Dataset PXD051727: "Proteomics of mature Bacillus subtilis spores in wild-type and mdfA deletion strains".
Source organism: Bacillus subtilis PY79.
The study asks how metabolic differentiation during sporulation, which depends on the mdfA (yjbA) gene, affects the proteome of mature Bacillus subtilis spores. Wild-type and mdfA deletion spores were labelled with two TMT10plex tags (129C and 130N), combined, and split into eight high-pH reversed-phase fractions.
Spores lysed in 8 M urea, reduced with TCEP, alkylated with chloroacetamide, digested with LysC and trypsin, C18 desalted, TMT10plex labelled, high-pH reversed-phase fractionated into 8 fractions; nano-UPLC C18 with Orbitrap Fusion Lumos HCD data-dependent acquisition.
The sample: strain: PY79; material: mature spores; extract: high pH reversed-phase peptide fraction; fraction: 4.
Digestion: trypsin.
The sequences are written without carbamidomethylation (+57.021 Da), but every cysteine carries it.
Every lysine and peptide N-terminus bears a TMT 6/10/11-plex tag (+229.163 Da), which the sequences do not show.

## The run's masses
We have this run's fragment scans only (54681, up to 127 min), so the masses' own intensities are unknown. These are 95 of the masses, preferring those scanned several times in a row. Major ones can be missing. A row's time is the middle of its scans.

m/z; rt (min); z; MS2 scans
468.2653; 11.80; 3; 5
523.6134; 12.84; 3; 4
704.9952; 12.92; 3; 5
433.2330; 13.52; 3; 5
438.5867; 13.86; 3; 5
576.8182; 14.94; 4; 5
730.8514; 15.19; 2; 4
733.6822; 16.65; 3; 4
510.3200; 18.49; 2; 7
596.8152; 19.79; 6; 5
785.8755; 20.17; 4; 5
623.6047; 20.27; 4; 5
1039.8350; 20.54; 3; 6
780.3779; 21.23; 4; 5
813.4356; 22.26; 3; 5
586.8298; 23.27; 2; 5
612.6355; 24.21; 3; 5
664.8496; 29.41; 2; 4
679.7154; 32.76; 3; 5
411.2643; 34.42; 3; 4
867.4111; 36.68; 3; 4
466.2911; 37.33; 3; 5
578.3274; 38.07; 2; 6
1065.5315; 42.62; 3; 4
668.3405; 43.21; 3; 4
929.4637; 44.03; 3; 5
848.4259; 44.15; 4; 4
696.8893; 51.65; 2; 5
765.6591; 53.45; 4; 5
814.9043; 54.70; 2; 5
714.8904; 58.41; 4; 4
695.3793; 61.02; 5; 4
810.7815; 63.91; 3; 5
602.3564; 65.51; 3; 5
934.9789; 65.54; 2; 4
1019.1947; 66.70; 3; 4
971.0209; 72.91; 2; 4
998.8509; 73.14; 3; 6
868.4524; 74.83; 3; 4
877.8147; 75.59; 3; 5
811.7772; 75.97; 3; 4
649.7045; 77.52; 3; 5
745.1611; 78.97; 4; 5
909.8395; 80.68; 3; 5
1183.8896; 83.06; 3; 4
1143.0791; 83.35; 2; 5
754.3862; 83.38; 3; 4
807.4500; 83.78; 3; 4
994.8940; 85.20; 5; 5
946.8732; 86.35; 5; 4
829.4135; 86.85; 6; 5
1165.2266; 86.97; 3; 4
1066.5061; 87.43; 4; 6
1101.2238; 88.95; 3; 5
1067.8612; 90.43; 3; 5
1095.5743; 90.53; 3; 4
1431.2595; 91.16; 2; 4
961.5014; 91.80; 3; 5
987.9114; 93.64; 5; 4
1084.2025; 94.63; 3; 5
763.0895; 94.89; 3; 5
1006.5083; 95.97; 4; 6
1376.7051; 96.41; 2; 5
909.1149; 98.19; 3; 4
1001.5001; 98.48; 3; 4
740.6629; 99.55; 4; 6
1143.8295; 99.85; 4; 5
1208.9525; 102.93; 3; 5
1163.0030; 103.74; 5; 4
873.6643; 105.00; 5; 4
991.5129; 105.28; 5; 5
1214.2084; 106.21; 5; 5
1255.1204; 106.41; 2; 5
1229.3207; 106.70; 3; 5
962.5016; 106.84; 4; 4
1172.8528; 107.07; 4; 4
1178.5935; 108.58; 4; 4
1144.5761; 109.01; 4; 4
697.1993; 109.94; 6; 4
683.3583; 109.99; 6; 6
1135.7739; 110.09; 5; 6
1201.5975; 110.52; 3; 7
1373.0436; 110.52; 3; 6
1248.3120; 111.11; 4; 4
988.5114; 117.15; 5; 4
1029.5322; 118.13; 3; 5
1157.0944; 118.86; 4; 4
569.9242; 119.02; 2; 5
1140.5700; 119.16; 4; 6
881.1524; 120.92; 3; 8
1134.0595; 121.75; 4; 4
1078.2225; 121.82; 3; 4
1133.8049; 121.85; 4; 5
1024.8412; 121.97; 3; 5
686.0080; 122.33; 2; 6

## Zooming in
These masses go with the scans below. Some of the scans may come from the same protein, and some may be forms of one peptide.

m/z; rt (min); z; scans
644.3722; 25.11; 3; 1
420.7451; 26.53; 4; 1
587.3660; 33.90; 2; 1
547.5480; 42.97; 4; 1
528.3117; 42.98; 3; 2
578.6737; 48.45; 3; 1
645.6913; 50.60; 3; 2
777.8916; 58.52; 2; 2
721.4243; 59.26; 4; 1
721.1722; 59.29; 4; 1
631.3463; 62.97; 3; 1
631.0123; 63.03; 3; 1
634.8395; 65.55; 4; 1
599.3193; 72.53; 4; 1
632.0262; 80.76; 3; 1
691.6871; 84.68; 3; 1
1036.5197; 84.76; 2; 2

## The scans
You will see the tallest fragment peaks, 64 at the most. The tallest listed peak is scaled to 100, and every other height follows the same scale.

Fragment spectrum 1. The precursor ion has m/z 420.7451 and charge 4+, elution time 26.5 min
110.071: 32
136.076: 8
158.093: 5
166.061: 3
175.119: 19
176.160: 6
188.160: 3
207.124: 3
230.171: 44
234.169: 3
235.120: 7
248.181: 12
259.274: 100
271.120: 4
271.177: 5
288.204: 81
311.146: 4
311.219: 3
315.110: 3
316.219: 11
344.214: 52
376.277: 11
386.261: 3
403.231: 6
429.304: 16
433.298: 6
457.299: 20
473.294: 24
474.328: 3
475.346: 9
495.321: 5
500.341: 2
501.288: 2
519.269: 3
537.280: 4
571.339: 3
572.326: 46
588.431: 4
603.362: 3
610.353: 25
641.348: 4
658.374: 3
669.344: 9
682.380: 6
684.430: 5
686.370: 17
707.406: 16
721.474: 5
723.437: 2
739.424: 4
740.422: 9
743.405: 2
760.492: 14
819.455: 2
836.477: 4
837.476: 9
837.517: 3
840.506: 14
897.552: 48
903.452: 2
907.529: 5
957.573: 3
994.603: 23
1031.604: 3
Marked peaks: [(175.119, "y1 +R"), (288.204, "y2 +L"), (403.231, "y3 +D"), (760.492, "y4 +K"), (897.552, "y5 +H"), (994.603, "y6 +P"), (344.214, "b1 +N"), (457.299, "b2 +I"), (572.326, "b3 +D"), (686.370, "b4 +N"), (158.093, "y1-NH3"), (271.177, "y2-NH3"), (669.344, "b4-NH3"), (903.452, "b6-NH3"), (316.219, "a1"), (429.304, "a2"), (658.374, "a4"), (207.124, "int(PH-CO)"), (235.120, "int(PH)"), (473.294, "int(KD)"), (610.353, "int(HKD)"), (707.406, "int(PHKD)"), (723.437, "int(HKDL)"), (110.071, "H immonium"), (230.171, "cleaved tag")]
Peptide: NIDNPHKDLR (0.99)
Protein: Glyceraldehyde-3-phosphate dehydrogenase 2 (gapB, O34425)

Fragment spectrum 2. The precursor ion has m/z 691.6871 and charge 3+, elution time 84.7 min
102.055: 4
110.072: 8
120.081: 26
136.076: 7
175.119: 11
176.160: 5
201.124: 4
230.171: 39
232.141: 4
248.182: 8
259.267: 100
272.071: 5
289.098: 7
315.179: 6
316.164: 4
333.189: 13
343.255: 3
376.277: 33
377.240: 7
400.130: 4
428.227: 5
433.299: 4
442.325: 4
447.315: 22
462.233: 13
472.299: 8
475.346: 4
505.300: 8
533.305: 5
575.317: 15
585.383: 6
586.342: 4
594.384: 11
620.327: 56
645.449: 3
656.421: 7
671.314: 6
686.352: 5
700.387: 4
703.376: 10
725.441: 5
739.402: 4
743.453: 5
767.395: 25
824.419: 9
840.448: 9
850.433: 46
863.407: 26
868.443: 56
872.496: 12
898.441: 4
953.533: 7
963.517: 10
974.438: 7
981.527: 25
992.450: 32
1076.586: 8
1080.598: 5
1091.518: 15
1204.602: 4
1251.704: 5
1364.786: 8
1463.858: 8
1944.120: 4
Marked peaks: [(175.119, "y1 +R"), (232.141, "y2 +G"), (333.189, "y3 +T"), (462.233, "y4 +E"), (575.317, "y5 +L"), (703.376, "y6 +Q"), (863.407, "y7 +C"), (992.450, "y8 +E"), (1091.518, "y9 +V"), (1204.602, "y10 +L"), (377.240, "b1 +F"), (505.300, "b2 +Q"), (620.327, "b3 +D"), (767.395, "b4 +F"), (868.443, "b5 +T"), (981.527, "b6 +L"), (1080.598, "b7 +V"), (315.179, "y3-H2O"), (316.164, "y3-NH3"), (686.352, "y6-NH3"), (974.438, "y8-H2O"), (850.433, "b5-H2O"), (963.517, "b6-H2O"), (739.402, "a4"), (840.448, "a5"), (953.533, "a6"), (289.098, "int(CQ)"), (102.055, "E immonium"), (120.081, "F immonium"), (230.171, "cleaved tag")]
Peptide: FQDFTLVECQLETGR selected as M+1 (0.99)
Protein: Uncharacterized RNA pseudouridine synthase YlyB (ylyB, Q45480)

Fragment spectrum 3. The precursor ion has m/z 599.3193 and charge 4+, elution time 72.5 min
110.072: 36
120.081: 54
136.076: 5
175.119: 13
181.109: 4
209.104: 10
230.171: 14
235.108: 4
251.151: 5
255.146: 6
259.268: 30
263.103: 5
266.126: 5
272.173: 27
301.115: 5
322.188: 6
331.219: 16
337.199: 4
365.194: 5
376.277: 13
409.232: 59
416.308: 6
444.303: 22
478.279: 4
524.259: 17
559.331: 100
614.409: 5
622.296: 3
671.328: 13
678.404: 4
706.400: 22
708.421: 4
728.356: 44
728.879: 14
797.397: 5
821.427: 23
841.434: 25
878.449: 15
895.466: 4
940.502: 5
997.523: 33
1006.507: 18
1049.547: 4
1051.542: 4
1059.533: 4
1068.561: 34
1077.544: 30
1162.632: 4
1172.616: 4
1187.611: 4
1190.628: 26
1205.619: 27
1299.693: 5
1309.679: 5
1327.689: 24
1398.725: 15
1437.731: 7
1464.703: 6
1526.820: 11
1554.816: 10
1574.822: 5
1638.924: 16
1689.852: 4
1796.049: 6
Marked peaks: [(175.119, "y1 +R"), (272.173, "y2 +P"), (409.232, "y3 +H"), (524.259, "y4 +D"), (671.328, "y5 +F"), (728.356, "y6 +G"), (841.434, "y7 +L"), (940.502, "y8 +V"), (997.523, "y9 +G"), (1068.561, "y10 +A"), (1205.619, "y11 +H"), (1574.822, "y15"), (331.219, "b1 +T"), (444.303, "b2 +I"), (559.331, "b3 +D"), (706.400, "b4 +F"), (255.146, "y2-NH3"), (1051.542, "y10-NH3"), (1187.611, "y11-H2O"), (1059.533, "b8-NH3"), (1172.616, "b9-NH3"), (1309.679, "b10-NH3"), (1437.731, "b12-NH3"), (416.308, "a2"), (678.404, "a4"), (181.109, "int(HA-CO)"), (209.104, "int(HA)"), (235.108, "int(DF-CO)"), (251.151, "int(LH)"), (263.103, "int(DF)"), (266.126, "int(HAG)"), (322.188, "int(ALH)"), (365.194, "int(HAGV)"), (110.072, "H immonium"), (120.081, "F immonium"), (230.171, "cleaved tag")]
Peptide: TIDFNGQALHAGVLGFDHPR (0.99)
Protein: Uncharacterized RNA pseudouridine synthase YlyB (ylyB, Q45480)

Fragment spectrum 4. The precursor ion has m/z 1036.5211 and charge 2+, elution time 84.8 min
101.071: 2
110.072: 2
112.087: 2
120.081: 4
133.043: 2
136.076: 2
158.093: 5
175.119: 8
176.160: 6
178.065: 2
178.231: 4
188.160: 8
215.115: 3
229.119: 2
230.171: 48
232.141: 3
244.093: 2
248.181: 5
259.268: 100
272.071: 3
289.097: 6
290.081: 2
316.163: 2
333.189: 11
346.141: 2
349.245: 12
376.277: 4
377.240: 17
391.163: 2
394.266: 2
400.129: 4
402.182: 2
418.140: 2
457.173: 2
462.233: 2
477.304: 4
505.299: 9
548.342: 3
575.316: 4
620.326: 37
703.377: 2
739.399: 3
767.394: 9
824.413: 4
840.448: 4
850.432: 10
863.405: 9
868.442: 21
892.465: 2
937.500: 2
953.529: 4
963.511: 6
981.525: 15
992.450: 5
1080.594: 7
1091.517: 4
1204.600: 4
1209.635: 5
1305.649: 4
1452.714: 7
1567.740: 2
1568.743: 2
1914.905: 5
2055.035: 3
Marked peaks: [(175.119, "y1 +R"), (232.141, "y2 +G"), (333.189, "y3 +T"), (462.233, "y4 +E"), (575.316, "y5 +L"), (703.377, "y6 +Q"), (863.405, "y7 +C"), (992.450, "y8 +E"), (1091.517, "y9 +V"), (1204.600, "y10 +L"), (1305.649, "y11 +T"), (1452.714, "y12 +F"), (1567.740, "y13 +D"), (377.240, "b1 +F"), (505.299, "b2 +Q"), (620.326, "b3 +D"), (767.394, "b4 +F"), (868.442, "b5 +T"), (981.525, "b6 +L"), (1080.594, "b7 +V"), (1209.635, "b8 +E"), (158.093, "y1-NH3"), (215.115, "y2-NH3"), (316.163, "y3-NH3"), (850.432, "b5-H2O"), (963.511, "b6-H2O"), (349.245, "a1"), (477.304, "a2"), (739.399, "a4"), (840.448, "a5"), (953.529, "a6"), (229.119, "int(VE)"), (244.093, "int(QD)"), (272.071, "int(EC-H2O)"), (289.097, "int(CQ)"), (290.081, "int(EC)"), (391.163, "int(QDF)"), (400.129, "int(ECQ-H2O)"), (402.182, "int(CQL)"), (418.140, "int(ECQ)"), (101.071, "Q immonium"), (112.087, "R-NH3 immonium"), (120.081, "F immonium"), (133.043, "C(cam) immonium"), (230.171, "cleaved tag"), (1568.743, "y13 isotope")]
Peptide: FQDFTLVECQLETGR (0.99)
Protein: Uncharacterized RNA pseudouridine synthase YlyB (ylyB, Q45480)

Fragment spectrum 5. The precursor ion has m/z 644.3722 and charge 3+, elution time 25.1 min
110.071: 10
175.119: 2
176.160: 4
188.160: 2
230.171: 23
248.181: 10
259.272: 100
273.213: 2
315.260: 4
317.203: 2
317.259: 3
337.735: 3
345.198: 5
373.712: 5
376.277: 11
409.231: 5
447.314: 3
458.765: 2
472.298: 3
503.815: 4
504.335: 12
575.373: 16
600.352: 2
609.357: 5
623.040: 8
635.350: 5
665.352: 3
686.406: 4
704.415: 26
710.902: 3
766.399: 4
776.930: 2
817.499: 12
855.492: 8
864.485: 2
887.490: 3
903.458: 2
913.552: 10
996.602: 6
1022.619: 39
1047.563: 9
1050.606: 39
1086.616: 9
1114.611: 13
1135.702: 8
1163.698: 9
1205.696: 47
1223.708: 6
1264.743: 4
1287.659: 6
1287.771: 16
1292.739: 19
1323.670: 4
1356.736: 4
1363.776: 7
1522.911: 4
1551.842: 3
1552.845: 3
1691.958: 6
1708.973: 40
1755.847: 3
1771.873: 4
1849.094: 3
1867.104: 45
Marked peaks: [(376.277, "y1 +K"), (447.314, "y2 +A"), (504.335, "y3 +G"), (575.373, "y4 +A"), (704.415, "y5 +E"), (817.499, "y6 +I"), (345.198, "b1 +D"), (1114.611, "b6"), (1356.736, "b8 +IE"), (686.406, "y5-H2O"), (1522.911, "y11-CH4SO"), (913.552, "b5-CH4SO"), (1050.606, "b6-CH4SO"), (1163.698, "b7-CH4SO"), (1292.739, "b8-CH4SO"), (1363.776, "b9-CH4SO"), (317.203, "a1"), (1086.616, "a6"), (623.040, "prec-CH4SO+++"), (110.071, "H immonium"), (230.171, "cleaved tag")]
Peptide: DKAM[+15.9949]GHIEAGAK (0.99)
Protein: Glyceraldehyde-3-phosphate dehydrogenase 2 (gapB, O34425)

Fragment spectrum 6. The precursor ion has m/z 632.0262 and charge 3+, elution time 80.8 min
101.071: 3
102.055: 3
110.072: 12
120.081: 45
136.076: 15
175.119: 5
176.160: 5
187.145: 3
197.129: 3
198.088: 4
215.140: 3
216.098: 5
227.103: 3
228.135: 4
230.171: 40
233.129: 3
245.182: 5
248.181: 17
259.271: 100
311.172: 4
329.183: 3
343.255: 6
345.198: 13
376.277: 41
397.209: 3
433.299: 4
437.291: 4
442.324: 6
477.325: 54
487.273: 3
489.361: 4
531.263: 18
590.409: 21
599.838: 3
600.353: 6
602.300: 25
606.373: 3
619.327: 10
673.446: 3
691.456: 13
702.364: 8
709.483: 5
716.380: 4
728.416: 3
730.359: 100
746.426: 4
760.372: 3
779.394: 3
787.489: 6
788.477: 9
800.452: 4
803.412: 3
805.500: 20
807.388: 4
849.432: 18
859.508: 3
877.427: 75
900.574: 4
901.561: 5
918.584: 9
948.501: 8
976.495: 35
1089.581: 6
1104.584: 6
Marked peaks: [(376.277, "y1 +K"), (477.325, "y2 +T"), (590.409, "y3 +L"), (691.456, "y4 +T"), (805.500, "y5 +N"), (918.584, "y6 +I"), (345.198, "b1 +N[+0.9840]"), (531.263, "b3 +GE"), (602.300, "b4 +A"), (730.359, "b5 +Q"), (877.427, "b6 +F"), (976.495, "b7 +V"), (1089.581, "b8 +I"), (673.446, "y4-H2O"), (787.489, "y5-H2O"), (788.477, "y5-NH3"), (900.574, "y6-H2O"), (901.561, "y6-NH3"), (702.364, "a5"), (849.432, "a6"), (948.501, "a7"), (187.145, "int(TL-CO)"), (197.129, "int(TL-H2O)"), (198.088, "int(NT-H2O)"), (215.140, "int(TL)"), (216.098, "int(NT)"), (228.135, "int(IN)"), (311.172, "int(INT-H2O)"), (329.183, "int(INT)"), (101.071, "Q immonium"), (102.055, "E immonium"), (120.081, "F immonium"), (230.171, "cleaved tag")]
Peptide: N[+0.9840]GEAQFVINTLTK (0.99)
Protein: Carbamoyl phosphate synthase pyrimidine-specific large chain (pyrAB, P25994)

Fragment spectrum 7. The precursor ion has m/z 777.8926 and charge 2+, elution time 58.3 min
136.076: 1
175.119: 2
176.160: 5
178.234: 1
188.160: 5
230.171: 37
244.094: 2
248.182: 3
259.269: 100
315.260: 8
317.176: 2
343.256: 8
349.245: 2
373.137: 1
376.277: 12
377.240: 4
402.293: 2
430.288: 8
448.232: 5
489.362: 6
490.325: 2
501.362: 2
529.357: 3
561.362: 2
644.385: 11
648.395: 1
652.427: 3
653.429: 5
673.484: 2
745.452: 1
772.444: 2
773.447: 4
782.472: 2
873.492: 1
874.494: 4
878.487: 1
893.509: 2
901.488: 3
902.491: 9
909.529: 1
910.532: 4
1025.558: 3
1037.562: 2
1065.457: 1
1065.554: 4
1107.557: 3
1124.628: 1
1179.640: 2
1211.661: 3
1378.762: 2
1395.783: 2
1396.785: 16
Marked peaks: [(175.119, "y1 +R"), (448.232, "y3 +WS"), (1065.457, "y9"), (377.240, "b1 +F"), (490.325, "b2 +L"), (561.362, "b3 +A"), (648.395, "b4 +S"), (878.487, "b6 +TE"), (1107.557, "b8 +ND"), (349.245, "a1"), (230.171, "cleaved tag")]
Peptide: FLASTENDWSR (0.90)
Protein: Uncharacterized RNA pseudouridine synthase YlyB (ylyB, Q45480)

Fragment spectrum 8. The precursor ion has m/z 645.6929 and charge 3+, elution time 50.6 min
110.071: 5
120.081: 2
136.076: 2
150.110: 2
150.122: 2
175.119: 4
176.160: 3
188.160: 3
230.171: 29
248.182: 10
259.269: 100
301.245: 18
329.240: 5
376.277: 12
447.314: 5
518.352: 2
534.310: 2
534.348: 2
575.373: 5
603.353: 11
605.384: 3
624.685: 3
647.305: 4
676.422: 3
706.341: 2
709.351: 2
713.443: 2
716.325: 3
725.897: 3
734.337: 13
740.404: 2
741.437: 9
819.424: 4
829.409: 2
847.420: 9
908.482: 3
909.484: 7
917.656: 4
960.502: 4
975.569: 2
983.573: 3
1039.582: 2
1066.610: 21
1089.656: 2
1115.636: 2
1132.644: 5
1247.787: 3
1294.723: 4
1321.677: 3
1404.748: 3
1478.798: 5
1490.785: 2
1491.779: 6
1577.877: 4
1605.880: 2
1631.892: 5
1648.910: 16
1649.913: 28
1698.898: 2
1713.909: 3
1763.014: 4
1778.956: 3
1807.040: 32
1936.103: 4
Marked peaks: [(376.277, "y1 +K"), (447.314, "y2 +A"), (518.352, "y3 +A"), (575.373, "y4 +G"), (676.422, "y5 +T"), (975.569, "y8 +PTT"), (647.305, "b4"), (734.337, "b5 +S"), (847.420, "b6 +I"), (960.502, "b7 +I"), (716.325, "b5-H2O"), (829.409, "b6-H2O"), (706.341, "a5"), (819.424, "a6"), (230.171, "cleaved tag")]
Peptide: ACGESIIPTTTGAAK (0.90)
Protein: Glyceraldehyde-3-phosphate dehydrogenase 2 (gapB, O34425)

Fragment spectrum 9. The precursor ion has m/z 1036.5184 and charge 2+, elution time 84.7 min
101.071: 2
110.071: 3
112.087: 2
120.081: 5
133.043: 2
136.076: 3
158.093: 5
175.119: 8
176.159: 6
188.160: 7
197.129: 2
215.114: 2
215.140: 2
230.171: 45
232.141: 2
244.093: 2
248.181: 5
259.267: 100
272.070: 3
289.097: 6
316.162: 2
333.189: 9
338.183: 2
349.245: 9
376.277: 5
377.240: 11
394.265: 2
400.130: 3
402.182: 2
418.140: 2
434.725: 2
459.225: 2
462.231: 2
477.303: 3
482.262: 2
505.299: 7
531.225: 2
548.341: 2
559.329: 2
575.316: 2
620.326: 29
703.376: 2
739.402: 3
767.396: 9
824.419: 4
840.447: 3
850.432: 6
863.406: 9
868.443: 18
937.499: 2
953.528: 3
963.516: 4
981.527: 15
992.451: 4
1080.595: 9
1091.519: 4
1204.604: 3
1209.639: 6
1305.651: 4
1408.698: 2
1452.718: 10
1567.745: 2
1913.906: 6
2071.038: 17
The same precursor as scan 4 and at about the same time. Shared peaks include scan 4's y6, y7, y8, y9, y10, y11, y12 and y13.
Marked peaks: [(175.119, "y1 +R"), (232.141, "y2 +G"), (333.189, "y3 +T"), (462.231, "y4 +E"), (575.316, "y5 +L"), (703.376, "y6 +Q"), (863.406, "y7 +C"), (992.451, "y8 +E"), (1091.519, "y9 +V"), (1204.604, "y10 +L"), (1305.651, "y11 +T"), (1452.718, "y12 +F"), (1567.745, "y13 +D"), (377.240, "b1 +F"), (505.299, "b2 +Q"), (620.326, "b3 +D"), (767.396, "b4 +F"), (868.443, "b5 +T"), (981.527, "b6 +L"), (1080.595, "b7 +V"), (1209.639, "b8 +E"), (158.093, "y1-NH3"), (215.114, "y2-NH3"), (316.162, "y3-NH3"), (850.432, "b5-H2O"), (963.516, "b6-H2O"), (349.245, "a1"), (477.303, "a2"), (739.402, "a4"), (840.447, "a5"), (953.528, "a6"), (197.129, "int(TL-H2O)"), (215.140, "int(TL)"), (244.093, "int(QD)"), (289.097, "int(CQ)"), (400.130, "int(ECQ-H2O)"), (402.182, "int(CQL)"), (418.140, "int(ECQ)"), (531.225, "int(ECQL)"), (101.071, "Q immonium"), (112.087, "R-NH3 immonium"), (120.081, "F immonium"), (133.043, "C(cam) immonium"), (230.171, "cleaved tag")]
Peptide: FQDFTLVECQLETGR (0.99)
Protein: Uncharacterized RNA pseudouridine synthase YlyB (ylyB, Q45480)

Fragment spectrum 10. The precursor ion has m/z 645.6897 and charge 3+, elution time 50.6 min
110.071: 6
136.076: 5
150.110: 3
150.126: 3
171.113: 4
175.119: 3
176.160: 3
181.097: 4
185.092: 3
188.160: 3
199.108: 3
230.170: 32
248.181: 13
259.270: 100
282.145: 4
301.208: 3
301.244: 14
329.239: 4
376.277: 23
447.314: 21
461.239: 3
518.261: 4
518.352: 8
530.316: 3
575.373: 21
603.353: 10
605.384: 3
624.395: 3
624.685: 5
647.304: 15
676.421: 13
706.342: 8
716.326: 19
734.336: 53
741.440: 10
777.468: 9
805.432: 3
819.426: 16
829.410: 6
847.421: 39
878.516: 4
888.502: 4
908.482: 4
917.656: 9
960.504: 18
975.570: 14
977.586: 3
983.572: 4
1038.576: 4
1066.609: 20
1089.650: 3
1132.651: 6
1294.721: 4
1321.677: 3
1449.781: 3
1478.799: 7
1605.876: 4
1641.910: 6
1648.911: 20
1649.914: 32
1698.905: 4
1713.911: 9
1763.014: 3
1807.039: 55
Same precursor as scan 8 and at about the same time. Recurring here: that scan's b6, b7, y1, y2, y3, y4, y5 and y8.
Marked peaks: [(376.277, "y1 +K"), (447.314, "y2 +A"), (518.352, "y3 +A"), (575.373, "y4 +G"), (676.421, "y5 +T"), (777.468, "y6 +T"), (878.516, "y7 +T"), (975.570, "y8 +P"), (301.208, "b1 +A"), (461.239, "b2 +C"), (518.261, "b3 +G"), (647.304, "b4 +E"), (734.336, "b5 +S"), (847.421, "b6 +I"), (960.504, "b7 +I"), (716.326, "b5-H2O"), (829.410, "b6-H2O"), (706.342, "a5"), (819.426, "a6"), (230.170, "cleaved tag")]
Peptide: ACGESIIPTTTGAAK (0.99)
Protein: Glyceraldehyde-3-phosphate dehydrogenase 2 (gapB, O34425)

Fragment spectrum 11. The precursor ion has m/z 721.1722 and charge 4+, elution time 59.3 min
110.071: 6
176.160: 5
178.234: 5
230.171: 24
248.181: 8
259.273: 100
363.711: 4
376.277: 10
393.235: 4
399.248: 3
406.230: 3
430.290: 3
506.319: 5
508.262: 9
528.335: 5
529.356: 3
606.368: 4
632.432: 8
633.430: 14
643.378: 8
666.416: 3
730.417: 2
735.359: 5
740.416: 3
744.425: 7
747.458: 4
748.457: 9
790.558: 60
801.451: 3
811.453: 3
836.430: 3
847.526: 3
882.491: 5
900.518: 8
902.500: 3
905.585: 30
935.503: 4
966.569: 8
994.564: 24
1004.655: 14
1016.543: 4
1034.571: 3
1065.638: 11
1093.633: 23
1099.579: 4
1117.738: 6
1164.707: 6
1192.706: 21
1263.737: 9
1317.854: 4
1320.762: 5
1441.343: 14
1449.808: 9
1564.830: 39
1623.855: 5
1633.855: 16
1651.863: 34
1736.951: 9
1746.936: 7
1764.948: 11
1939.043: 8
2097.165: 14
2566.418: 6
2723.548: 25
Marked peaks: [(376.277, "y1 +K"), (790.558, "y3 +GK"), (905.585, "y4 +N[+0.9840]"), (1004.655, "y5 +V"), (1117.738, "y6 +I"), (1317.854, "y8 +SL"), (393.235, "b1 +Y"), (508.262, "b2 +D"), (994.564, "b4 +KE"), (1093.633, "b5 +V"), (1192.706, "b6 +V"), (1263.737, "b7 +A"), (1320.762, "b8 +G"), (1449.808, "b9 +E"), (1564.830, "b10 +D"), (1651.863, "b11 +S"), (1764.948, "b12 +L"), (1633.855, "b11-H2O"), (1746.936, "b12-H2O"), (966.569, "a4"), (1065.638, "a5"), (1164.707, "a6"), (1736.951, "a12"), (1441.343, "prec++"), (230.171, "cleaved tag")]
Peptide: YDKEVVAGEDSLIVN[+0.9840]GKK (0.99)
Protein: Glyceraldehyde-3-phosphate dehydrogenase 2 (gapB, O34425)

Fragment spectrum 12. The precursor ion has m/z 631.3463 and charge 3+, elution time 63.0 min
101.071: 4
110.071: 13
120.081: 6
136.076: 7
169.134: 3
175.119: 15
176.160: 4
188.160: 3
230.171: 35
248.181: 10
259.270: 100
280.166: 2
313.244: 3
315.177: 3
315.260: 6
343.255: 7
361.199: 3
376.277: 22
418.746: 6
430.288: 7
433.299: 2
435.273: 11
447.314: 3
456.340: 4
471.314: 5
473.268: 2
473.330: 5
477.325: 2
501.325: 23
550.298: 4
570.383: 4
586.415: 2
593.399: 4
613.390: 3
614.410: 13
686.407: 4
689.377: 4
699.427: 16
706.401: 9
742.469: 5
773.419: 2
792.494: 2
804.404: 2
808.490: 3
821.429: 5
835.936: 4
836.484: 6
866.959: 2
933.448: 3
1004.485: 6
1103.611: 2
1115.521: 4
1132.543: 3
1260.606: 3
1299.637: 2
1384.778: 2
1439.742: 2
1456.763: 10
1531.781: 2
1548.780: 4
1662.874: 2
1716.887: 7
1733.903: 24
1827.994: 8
Marked peaks: [(175.119, "y1 +R"), (435.273, "y3 +LF"), (550.298, "y4 +D"), (706.401, "y5 +R"), (821.429, "y6 +D"), (1548.780, "y13"), (343.255, "b1 +L"), (430.288, "b2 +S"), (501.325, "b3 +A"), (614.410, "b4 +I"), (742.469, "b5 +Q"), (1456.763, "b11"), (689.377, "y5-NH3"), (804.404, "y6-NH3"), (933.448, "y7-NH3"), (1004.485, "y8-NH3"), (1132.543, "y9-NH3"), (1260.606, "y10-NH3"), (1439.742, "b11-NH3"), (315.260, "a1"), (473.330, "a3"), (586.415, "a4"), (101.071, "Q immonium"), (120.081, "F immonium"), (230.171, "cleaved tag")]
Peptide: LSAIQQAEDRDLFR selected as M+1 (0.99)
Protein: Carbamoyl phosphate synthase pyrimidine-specific large chain (pyrAB, P25994)

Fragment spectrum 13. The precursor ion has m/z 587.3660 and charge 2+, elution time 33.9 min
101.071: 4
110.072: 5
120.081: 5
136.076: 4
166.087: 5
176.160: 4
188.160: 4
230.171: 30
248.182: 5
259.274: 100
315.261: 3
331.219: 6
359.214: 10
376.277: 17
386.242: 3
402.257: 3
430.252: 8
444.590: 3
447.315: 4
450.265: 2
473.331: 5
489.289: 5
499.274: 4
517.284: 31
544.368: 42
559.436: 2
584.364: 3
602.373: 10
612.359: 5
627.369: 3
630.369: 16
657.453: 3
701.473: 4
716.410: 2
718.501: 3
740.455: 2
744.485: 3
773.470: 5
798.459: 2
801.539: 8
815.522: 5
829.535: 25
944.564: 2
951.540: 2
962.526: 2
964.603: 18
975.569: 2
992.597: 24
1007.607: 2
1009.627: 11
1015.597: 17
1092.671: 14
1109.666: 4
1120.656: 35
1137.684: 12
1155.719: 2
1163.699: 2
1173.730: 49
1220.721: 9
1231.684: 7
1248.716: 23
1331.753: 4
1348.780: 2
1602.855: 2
Marked peaks: [(376.277, "y1 +K"), (447.315, "y2 +A"), (544.368, "y3 +P"), (657.453, "y4 +I"), (744.485, "y5 +S"), (815.522, "y6 +A"), (359.214, "b1 +E"), (430.252, "b2 +A"), (517.284, "b3 +S"), (630.369, "b4 +I"), (798.459, "b6 +PA"), (499.274, "b3-H2O"), (612.359, "b4-H2O"), (331.219, "a1"), (402.257, "a2"), (489.289, "a3"), (602.373, "a4"), (1173.730, "prec"), (230.171, "cleaved tag")]
Peptide: EASIPAK (0.99)
Protein: Carbamoyl phosphate synthase pyrimidine-specific large chain (pyrAB, P25994)

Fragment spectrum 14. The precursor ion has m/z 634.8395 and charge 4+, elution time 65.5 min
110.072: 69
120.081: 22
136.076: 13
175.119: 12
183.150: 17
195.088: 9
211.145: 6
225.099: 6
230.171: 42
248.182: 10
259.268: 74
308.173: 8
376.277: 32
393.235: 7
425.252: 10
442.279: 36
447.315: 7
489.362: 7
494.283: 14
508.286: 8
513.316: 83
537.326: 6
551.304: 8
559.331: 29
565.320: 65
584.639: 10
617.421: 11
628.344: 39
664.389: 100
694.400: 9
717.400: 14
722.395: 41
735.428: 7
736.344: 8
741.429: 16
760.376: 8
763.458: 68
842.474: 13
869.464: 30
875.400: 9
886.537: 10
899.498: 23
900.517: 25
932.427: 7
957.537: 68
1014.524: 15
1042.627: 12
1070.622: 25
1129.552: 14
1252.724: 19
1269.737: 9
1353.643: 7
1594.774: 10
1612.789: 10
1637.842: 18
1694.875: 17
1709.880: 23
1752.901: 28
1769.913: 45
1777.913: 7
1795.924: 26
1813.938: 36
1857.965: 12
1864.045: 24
Marked peaks: [(175.119, "y1 +R"), (442.279, "y4 +PIG"), (513.316, "y5 +A"), (628.344, "y6 +D"), (741.429, "y7 +I"), (842.474, "y8 +T"), (899.498, "y9 +G"), (1014.524, "y10 +D"), (1129.552, "y11 +D"), (1353.643, "y13 +SH"), (393.235, "b1 +Y"), (494.283, "b2 +T"), (565.320, "b3 +A"), (664.389, "b4 +V"), (763.458, "b5 +V"), (900.517, "b6 +H"), (957.537, "b7 +G"), (1070.622, "b8 +L"), (508.286, "b12+++"), (1637.842, "b13 +D"), (1694.875, "b14 +G"), (1795.924, "b15 +T"), (425.252, "y4-NH3"), (1252.724, "b10-H2O"), (1777.913, "b15-H2O"), (537.326, "a3"), (1042.627, "a8"), (183.150, "int(PI-CO)"), (195.088, "int(HG)"), (211.145, "int(PI)"), (225.099, "int(SH)"), (308.173, "int(HGL)"), (110.072, "H immonium"), (136.076, "Y immonium"), (230.171, "cleaved tag")]
Peptide: YTAVVHGLISHDDGTIDAPIGR (0.99)
Protein: Uncharacterized RNA pseudouridine synthase YlyB (ylyB, Q45480)

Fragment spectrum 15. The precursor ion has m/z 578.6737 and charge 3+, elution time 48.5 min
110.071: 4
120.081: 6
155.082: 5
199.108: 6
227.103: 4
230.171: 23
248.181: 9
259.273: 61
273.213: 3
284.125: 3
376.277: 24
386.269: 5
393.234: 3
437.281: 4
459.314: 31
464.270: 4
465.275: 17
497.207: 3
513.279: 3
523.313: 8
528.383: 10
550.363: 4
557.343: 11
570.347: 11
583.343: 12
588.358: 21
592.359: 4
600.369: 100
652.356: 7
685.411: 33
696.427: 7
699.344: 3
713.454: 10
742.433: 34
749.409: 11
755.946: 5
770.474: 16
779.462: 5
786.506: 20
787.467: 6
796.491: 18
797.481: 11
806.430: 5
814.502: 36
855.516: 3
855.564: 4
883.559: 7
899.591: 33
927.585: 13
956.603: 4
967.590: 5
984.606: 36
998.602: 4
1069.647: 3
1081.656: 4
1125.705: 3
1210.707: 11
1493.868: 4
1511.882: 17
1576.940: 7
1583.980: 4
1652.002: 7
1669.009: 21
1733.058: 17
Marked peaks: [(376.277, "y1 +K"), (523.313, "y2 +M[+15.9949]"), (652.356, "y3 +E"), (749.409, "y4 +P"), (806.430, "y5 +G"), (386.269, "b1 +R"), (600.369, "b3 +VD"), (713.454, "b4 +I"), (814.502, "b5 +T"), (927.585, "b6 +L"), (984.606, "b7 +G"), (1081.656, "b8 +P"), (1210.707, "b9 +E"), (459.314, "y2-CH4SO"), (588.358, "y3-CH4SO"), (685.411, "y4-CH4SO"), (742.433, "y5-CH4SO"), (855.516, "y6-CH4SO"), (1069.647, "y8-CH4SO"), (583.343, "b3-NH3"), (696.427, "b4-NH3"), (796.491, "b5-H2O"), (797.481, "b5-NH3"), (786.506, "a5"), (899.591, "a6"), (284.125, "int(GPE)"), (230.171, "cleaved tag")]
Peptide: RVDITLGPEM[+15.9949]K selected as M+1 (0.99)
Protein: Carbamoyl phosphate synthase pyrimidine-specific large chain (pyrAB, P25994)

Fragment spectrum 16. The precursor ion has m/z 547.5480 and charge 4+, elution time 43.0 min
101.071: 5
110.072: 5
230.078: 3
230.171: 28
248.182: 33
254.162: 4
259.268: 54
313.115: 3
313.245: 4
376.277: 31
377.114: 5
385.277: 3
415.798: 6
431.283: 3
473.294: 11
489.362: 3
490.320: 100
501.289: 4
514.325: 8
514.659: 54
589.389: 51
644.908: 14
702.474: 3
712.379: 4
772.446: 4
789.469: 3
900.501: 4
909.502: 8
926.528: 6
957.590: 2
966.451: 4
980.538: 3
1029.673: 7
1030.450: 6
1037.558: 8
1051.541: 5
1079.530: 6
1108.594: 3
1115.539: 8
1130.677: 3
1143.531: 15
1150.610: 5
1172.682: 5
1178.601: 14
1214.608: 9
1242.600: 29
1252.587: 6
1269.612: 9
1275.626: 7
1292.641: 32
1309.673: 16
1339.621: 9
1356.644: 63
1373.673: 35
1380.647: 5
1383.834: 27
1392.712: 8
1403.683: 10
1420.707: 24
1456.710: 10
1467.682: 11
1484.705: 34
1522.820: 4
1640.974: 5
Marked peaks: [(376.277, "y1 +K"), (490.320, "y2 +N"), (589.389, "y3 +V"), (702.474, "y4 +L"), (1030.450, "b7"), (1143.531, "b8 +L"), (1242.600, "b9 +V"), (1356.644, "b10 +N"), (1484.705, "b11 +Q"), (473.294, "y2-NH3"), (966.451, "b7-CH4SO"), (1079.530, "b8-CH4SO"), (1178.601, "b9-CH4SO"), (1292.641, "b10-CH4SO"), (1339.621, "b10-NH3"), (1420.707, "b11-CH4SO"), (1467.682, "b11-NH3"), (1115.539, "a8"), (1214.608, "a9"), (1456.710, "a11"), (101.071, "Q immonium"), (110.072, "H immonium"), (230.171, "cleaved tag")]
Peptide: NDM[+15.9949]AHESLVNQLVNK selected as M+1 (0.99)
Protein: Uncharacterized RNA pseudouridine synthase YlyB (ylyB, Q45480)

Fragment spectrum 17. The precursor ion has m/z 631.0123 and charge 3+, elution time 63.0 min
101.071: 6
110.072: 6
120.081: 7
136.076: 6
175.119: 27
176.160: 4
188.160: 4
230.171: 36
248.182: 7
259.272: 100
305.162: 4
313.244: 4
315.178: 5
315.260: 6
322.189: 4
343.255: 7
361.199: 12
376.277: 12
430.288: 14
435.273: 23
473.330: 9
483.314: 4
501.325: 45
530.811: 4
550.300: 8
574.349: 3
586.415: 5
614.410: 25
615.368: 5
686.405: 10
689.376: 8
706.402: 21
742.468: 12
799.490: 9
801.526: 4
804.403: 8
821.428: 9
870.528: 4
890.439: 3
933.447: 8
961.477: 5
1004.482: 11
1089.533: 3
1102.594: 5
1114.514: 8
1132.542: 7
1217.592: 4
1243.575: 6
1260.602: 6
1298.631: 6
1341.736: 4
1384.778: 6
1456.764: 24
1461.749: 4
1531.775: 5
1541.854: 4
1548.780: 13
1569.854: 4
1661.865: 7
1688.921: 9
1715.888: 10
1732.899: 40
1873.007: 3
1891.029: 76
Marked peaks: [(175.119, "y1 +R"), (322.189, "y2 +F"), (435.273, "y3 +L"), (550.300, "y4 +D"), (706.402, "y5 +R"), (821.428, "y6 +D"), (1461.749, "y12"), (1548.780, "y13 +S"), (343.255, "b1 +L"), (430.288, "b2 +S"), (501.325, "b3 +A"), (614.410, "b4 +I"), (742.468, "b5 +Q"), (870.528, "b6 +Q"), (1341.736, "b10"), (1456.764, "b11 +D"), (1569.854, "b12 +L"), (305.162, "y2-NH3"), (689.376, "y5-NH3"), (804.403, "y6-NH3"), (933.447, "y7-NH3"), (1004.482, "y8-NH3"), (1132.542, "y9-NH3"), (1260.602, "y10-NH3"), (483.314, "b3-H2O"), (315.260, "a1"), (473.330, "a3"), (586.415, "a4"), (1541.854, "a12"), (1891.029, "prec"), (101.071, "Q immonium"), (120.081, "F immonium"), (230.171, "cleaved tag")]
Peptide: LSAIQQAEDRDLFR (0.99)
Protein: Carbamoyl phosphate synthase pyrimidine-specific large chain (pyrAB, P25994)

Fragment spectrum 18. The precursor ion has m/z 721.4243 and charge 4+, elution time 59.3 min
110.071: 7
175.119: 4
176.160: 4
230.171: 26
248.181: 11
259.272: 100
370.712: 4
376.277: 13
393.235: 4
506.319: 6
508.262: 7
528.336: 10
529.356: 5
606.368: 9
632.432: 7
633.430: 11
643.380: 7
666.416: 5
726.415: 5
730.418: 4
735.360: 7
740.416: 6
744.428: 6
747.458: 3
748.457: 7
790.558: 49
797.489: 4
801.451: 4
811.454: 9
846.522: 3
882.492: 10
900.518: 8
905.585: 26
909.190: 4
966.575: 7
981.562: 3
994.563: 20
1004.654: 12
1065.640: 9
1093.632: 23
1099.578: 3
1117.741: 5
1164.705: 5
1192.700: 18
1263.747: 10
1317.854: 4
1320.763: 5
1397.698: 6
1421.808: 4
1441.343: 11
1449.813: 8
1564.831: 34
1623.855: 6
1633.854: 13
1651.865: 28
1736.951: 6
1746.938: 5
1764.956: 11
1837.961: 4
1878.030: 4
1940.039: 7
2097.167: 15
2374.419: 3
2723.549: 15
Marked peaks: [(376.277, "y1 +K"), (790.558, "y3 +GK"), (905.585, "y4 +N[+0.9840]"), (1004.654, "y5 +V"), (1117.741, "y6 +I"), (1317.854, "y8 +SL"), (2374.419, "y16"), (393.235, "b1 +Y"), (508.262, "b2 +D"), (994.563, "b4 +KE"), (1093.632, "b5 +V"), (1192.700, "b6 +V"), (1263.747, "b7 +A"), (1320.763, "b8 +G"), (1449.813, "b9 +E"), (1564.831, "b10 +D"), (1651.865, "b11 +S"), (1764.956, "b12 +L"), (1878.030, "b13 +I"), (1633.854, "b11-H2O"), (1746.938, "b12-H2O"), (966.575, "a4"), (1065.640, "a5"), (1164.705, "a6"), (1421.808, "a9"), (1736.951, "a12"), (1441.343, "prec++"), (230.171, "cleaved tag")]
Peptide: YDKEVVAGEDSLIVN[+0.9840]GKK selected as M+1 (0.90)
Protein: Glyceraldehyde-3-phosphate dehydrogenase 2 (gapB, O34425)

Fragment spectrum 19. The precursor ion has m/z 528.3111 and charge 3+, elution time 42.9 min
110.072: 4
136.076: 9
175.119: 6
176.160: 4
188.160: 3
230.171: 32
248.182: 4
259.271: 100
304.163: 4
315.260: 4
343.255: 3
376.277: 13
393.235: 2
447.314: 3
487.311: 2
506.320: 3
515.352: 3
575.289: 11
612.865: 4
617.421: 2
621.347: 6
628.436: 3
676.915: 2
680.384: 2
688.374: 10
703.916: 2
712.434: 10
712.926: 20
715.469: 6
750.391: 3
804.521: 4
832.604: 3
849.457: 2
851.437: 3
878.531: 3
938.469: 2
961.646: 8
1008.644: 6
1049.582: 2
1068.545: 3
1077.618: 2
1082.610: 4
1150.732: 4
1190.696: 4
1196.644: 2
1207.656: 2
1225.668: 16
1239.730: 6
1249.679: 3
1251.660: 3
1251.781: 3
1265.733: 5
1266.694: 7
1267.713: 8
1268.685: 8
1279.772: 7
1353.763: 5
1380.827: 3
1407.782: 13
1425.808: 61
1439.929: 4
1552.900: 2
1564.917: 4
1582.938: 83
Marked peaks: [(376.277, "y1 +K"), (1008.644, "y6"), (612.865, "y8++ +SE"), (575.289, "b3 +ESE"), (688.374, "b4 +L"), (851.437, "b5 +Y"), (938.469, "b6 +S"), (1207.656, "b8 +LR"), (515.352, "y2-NH3"), (628.436, "y3-NH3"), (715.469, "y4-NH3"), (878.531, "y5-NH3"), (136.076, "Y immonium"), (230.171, "cleaved tag")]
Peptide: ESELYSLRK (0.90)
Protein: Carbamoyl phosphate synthase pyrimidine-specific large chain (pyrAB, P25994)
Looks chimeric with: YLSSLKEER [z=3] - y1 175.119, y2 304.163, b2 506.320, b4 680.384, y7 1077.618, b6 1150.732, y8 1190.696, b7 1279.772

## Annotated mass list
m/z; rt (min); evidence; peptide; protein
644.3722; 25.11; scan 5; DKAM[+15.9949]GHIEAGAK; gapB
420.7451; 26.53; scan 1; NIDNPHKDLR; gapB
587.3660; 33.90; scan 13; EASIPAK; pyrAB
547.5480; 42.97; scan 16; NDM[+15.9949]AHESLVNQLVNK selected as M+1; ylyB
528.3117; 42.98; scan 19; ESELYSLRK; pyrAB
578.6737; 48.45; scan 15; RVDITLGPEM[+15.9949]K selected as M+1; pyrAB
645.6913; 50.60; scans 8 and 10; ACGESIIPTTTGAAK; gapB
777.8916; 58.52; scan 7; FLASTENDWSR; ylyB
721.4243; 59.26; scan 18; YDKEVVAGEDSLIVN[+0.9840]GKK selected as M+1; gapB
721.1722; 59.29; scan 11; YDKEVVAGEDSLIVN[+0.9840]GKK; gapB
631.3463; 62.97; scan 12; LSAIQQAEDRDLFR selected as M+1; pyrAB
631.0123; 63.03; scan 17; LSAIQQAEDRDLFR; pyrAB
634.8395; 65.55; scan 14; YTAVVHGLISHDDGTIDAPIGR; ylyB
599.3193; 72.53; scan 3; TIDFNGQALHAGVLGFDHPR; ylyB
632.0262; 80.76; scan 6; N[+0.9840]GEAQFVINTLTK; pyrAB
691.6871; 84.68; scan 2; FQDFTLVECQLETGR selected as M+1; ylyB
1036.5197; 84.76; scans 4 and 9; FQDFTLVECQLETGR; ylyB

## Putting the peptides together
- Scans 1, 5, 8, 10, 11 and 18: 4 peptides of Glyceraldehyde-3-phosphate dehydrogenase 2 (gapB, O34425). These scans cover residues 54-71, 104-115, 187-196 and 200-214 of its 340 residues.
- Scans 2, 3, 4, 7, 9, 14 and 16: 5 peptides of Uncharacterized RNA pseudouridine synthase YlyB (ylyB, Q45480). These scans cover residues 20-30, 150-164, 170-191, 218-232 and 258-277 of its 303 residues.
- Scans 6, 12, 13, 15, 17 and 19: 5 peptides of Carbamoyl phosphate synthase pyrimidine-specific large chain (pyrAB, P25994). These scans cover residues 120-133, 503-511, 895-905, 976-982 and 1000-1012 of its 1071 residues.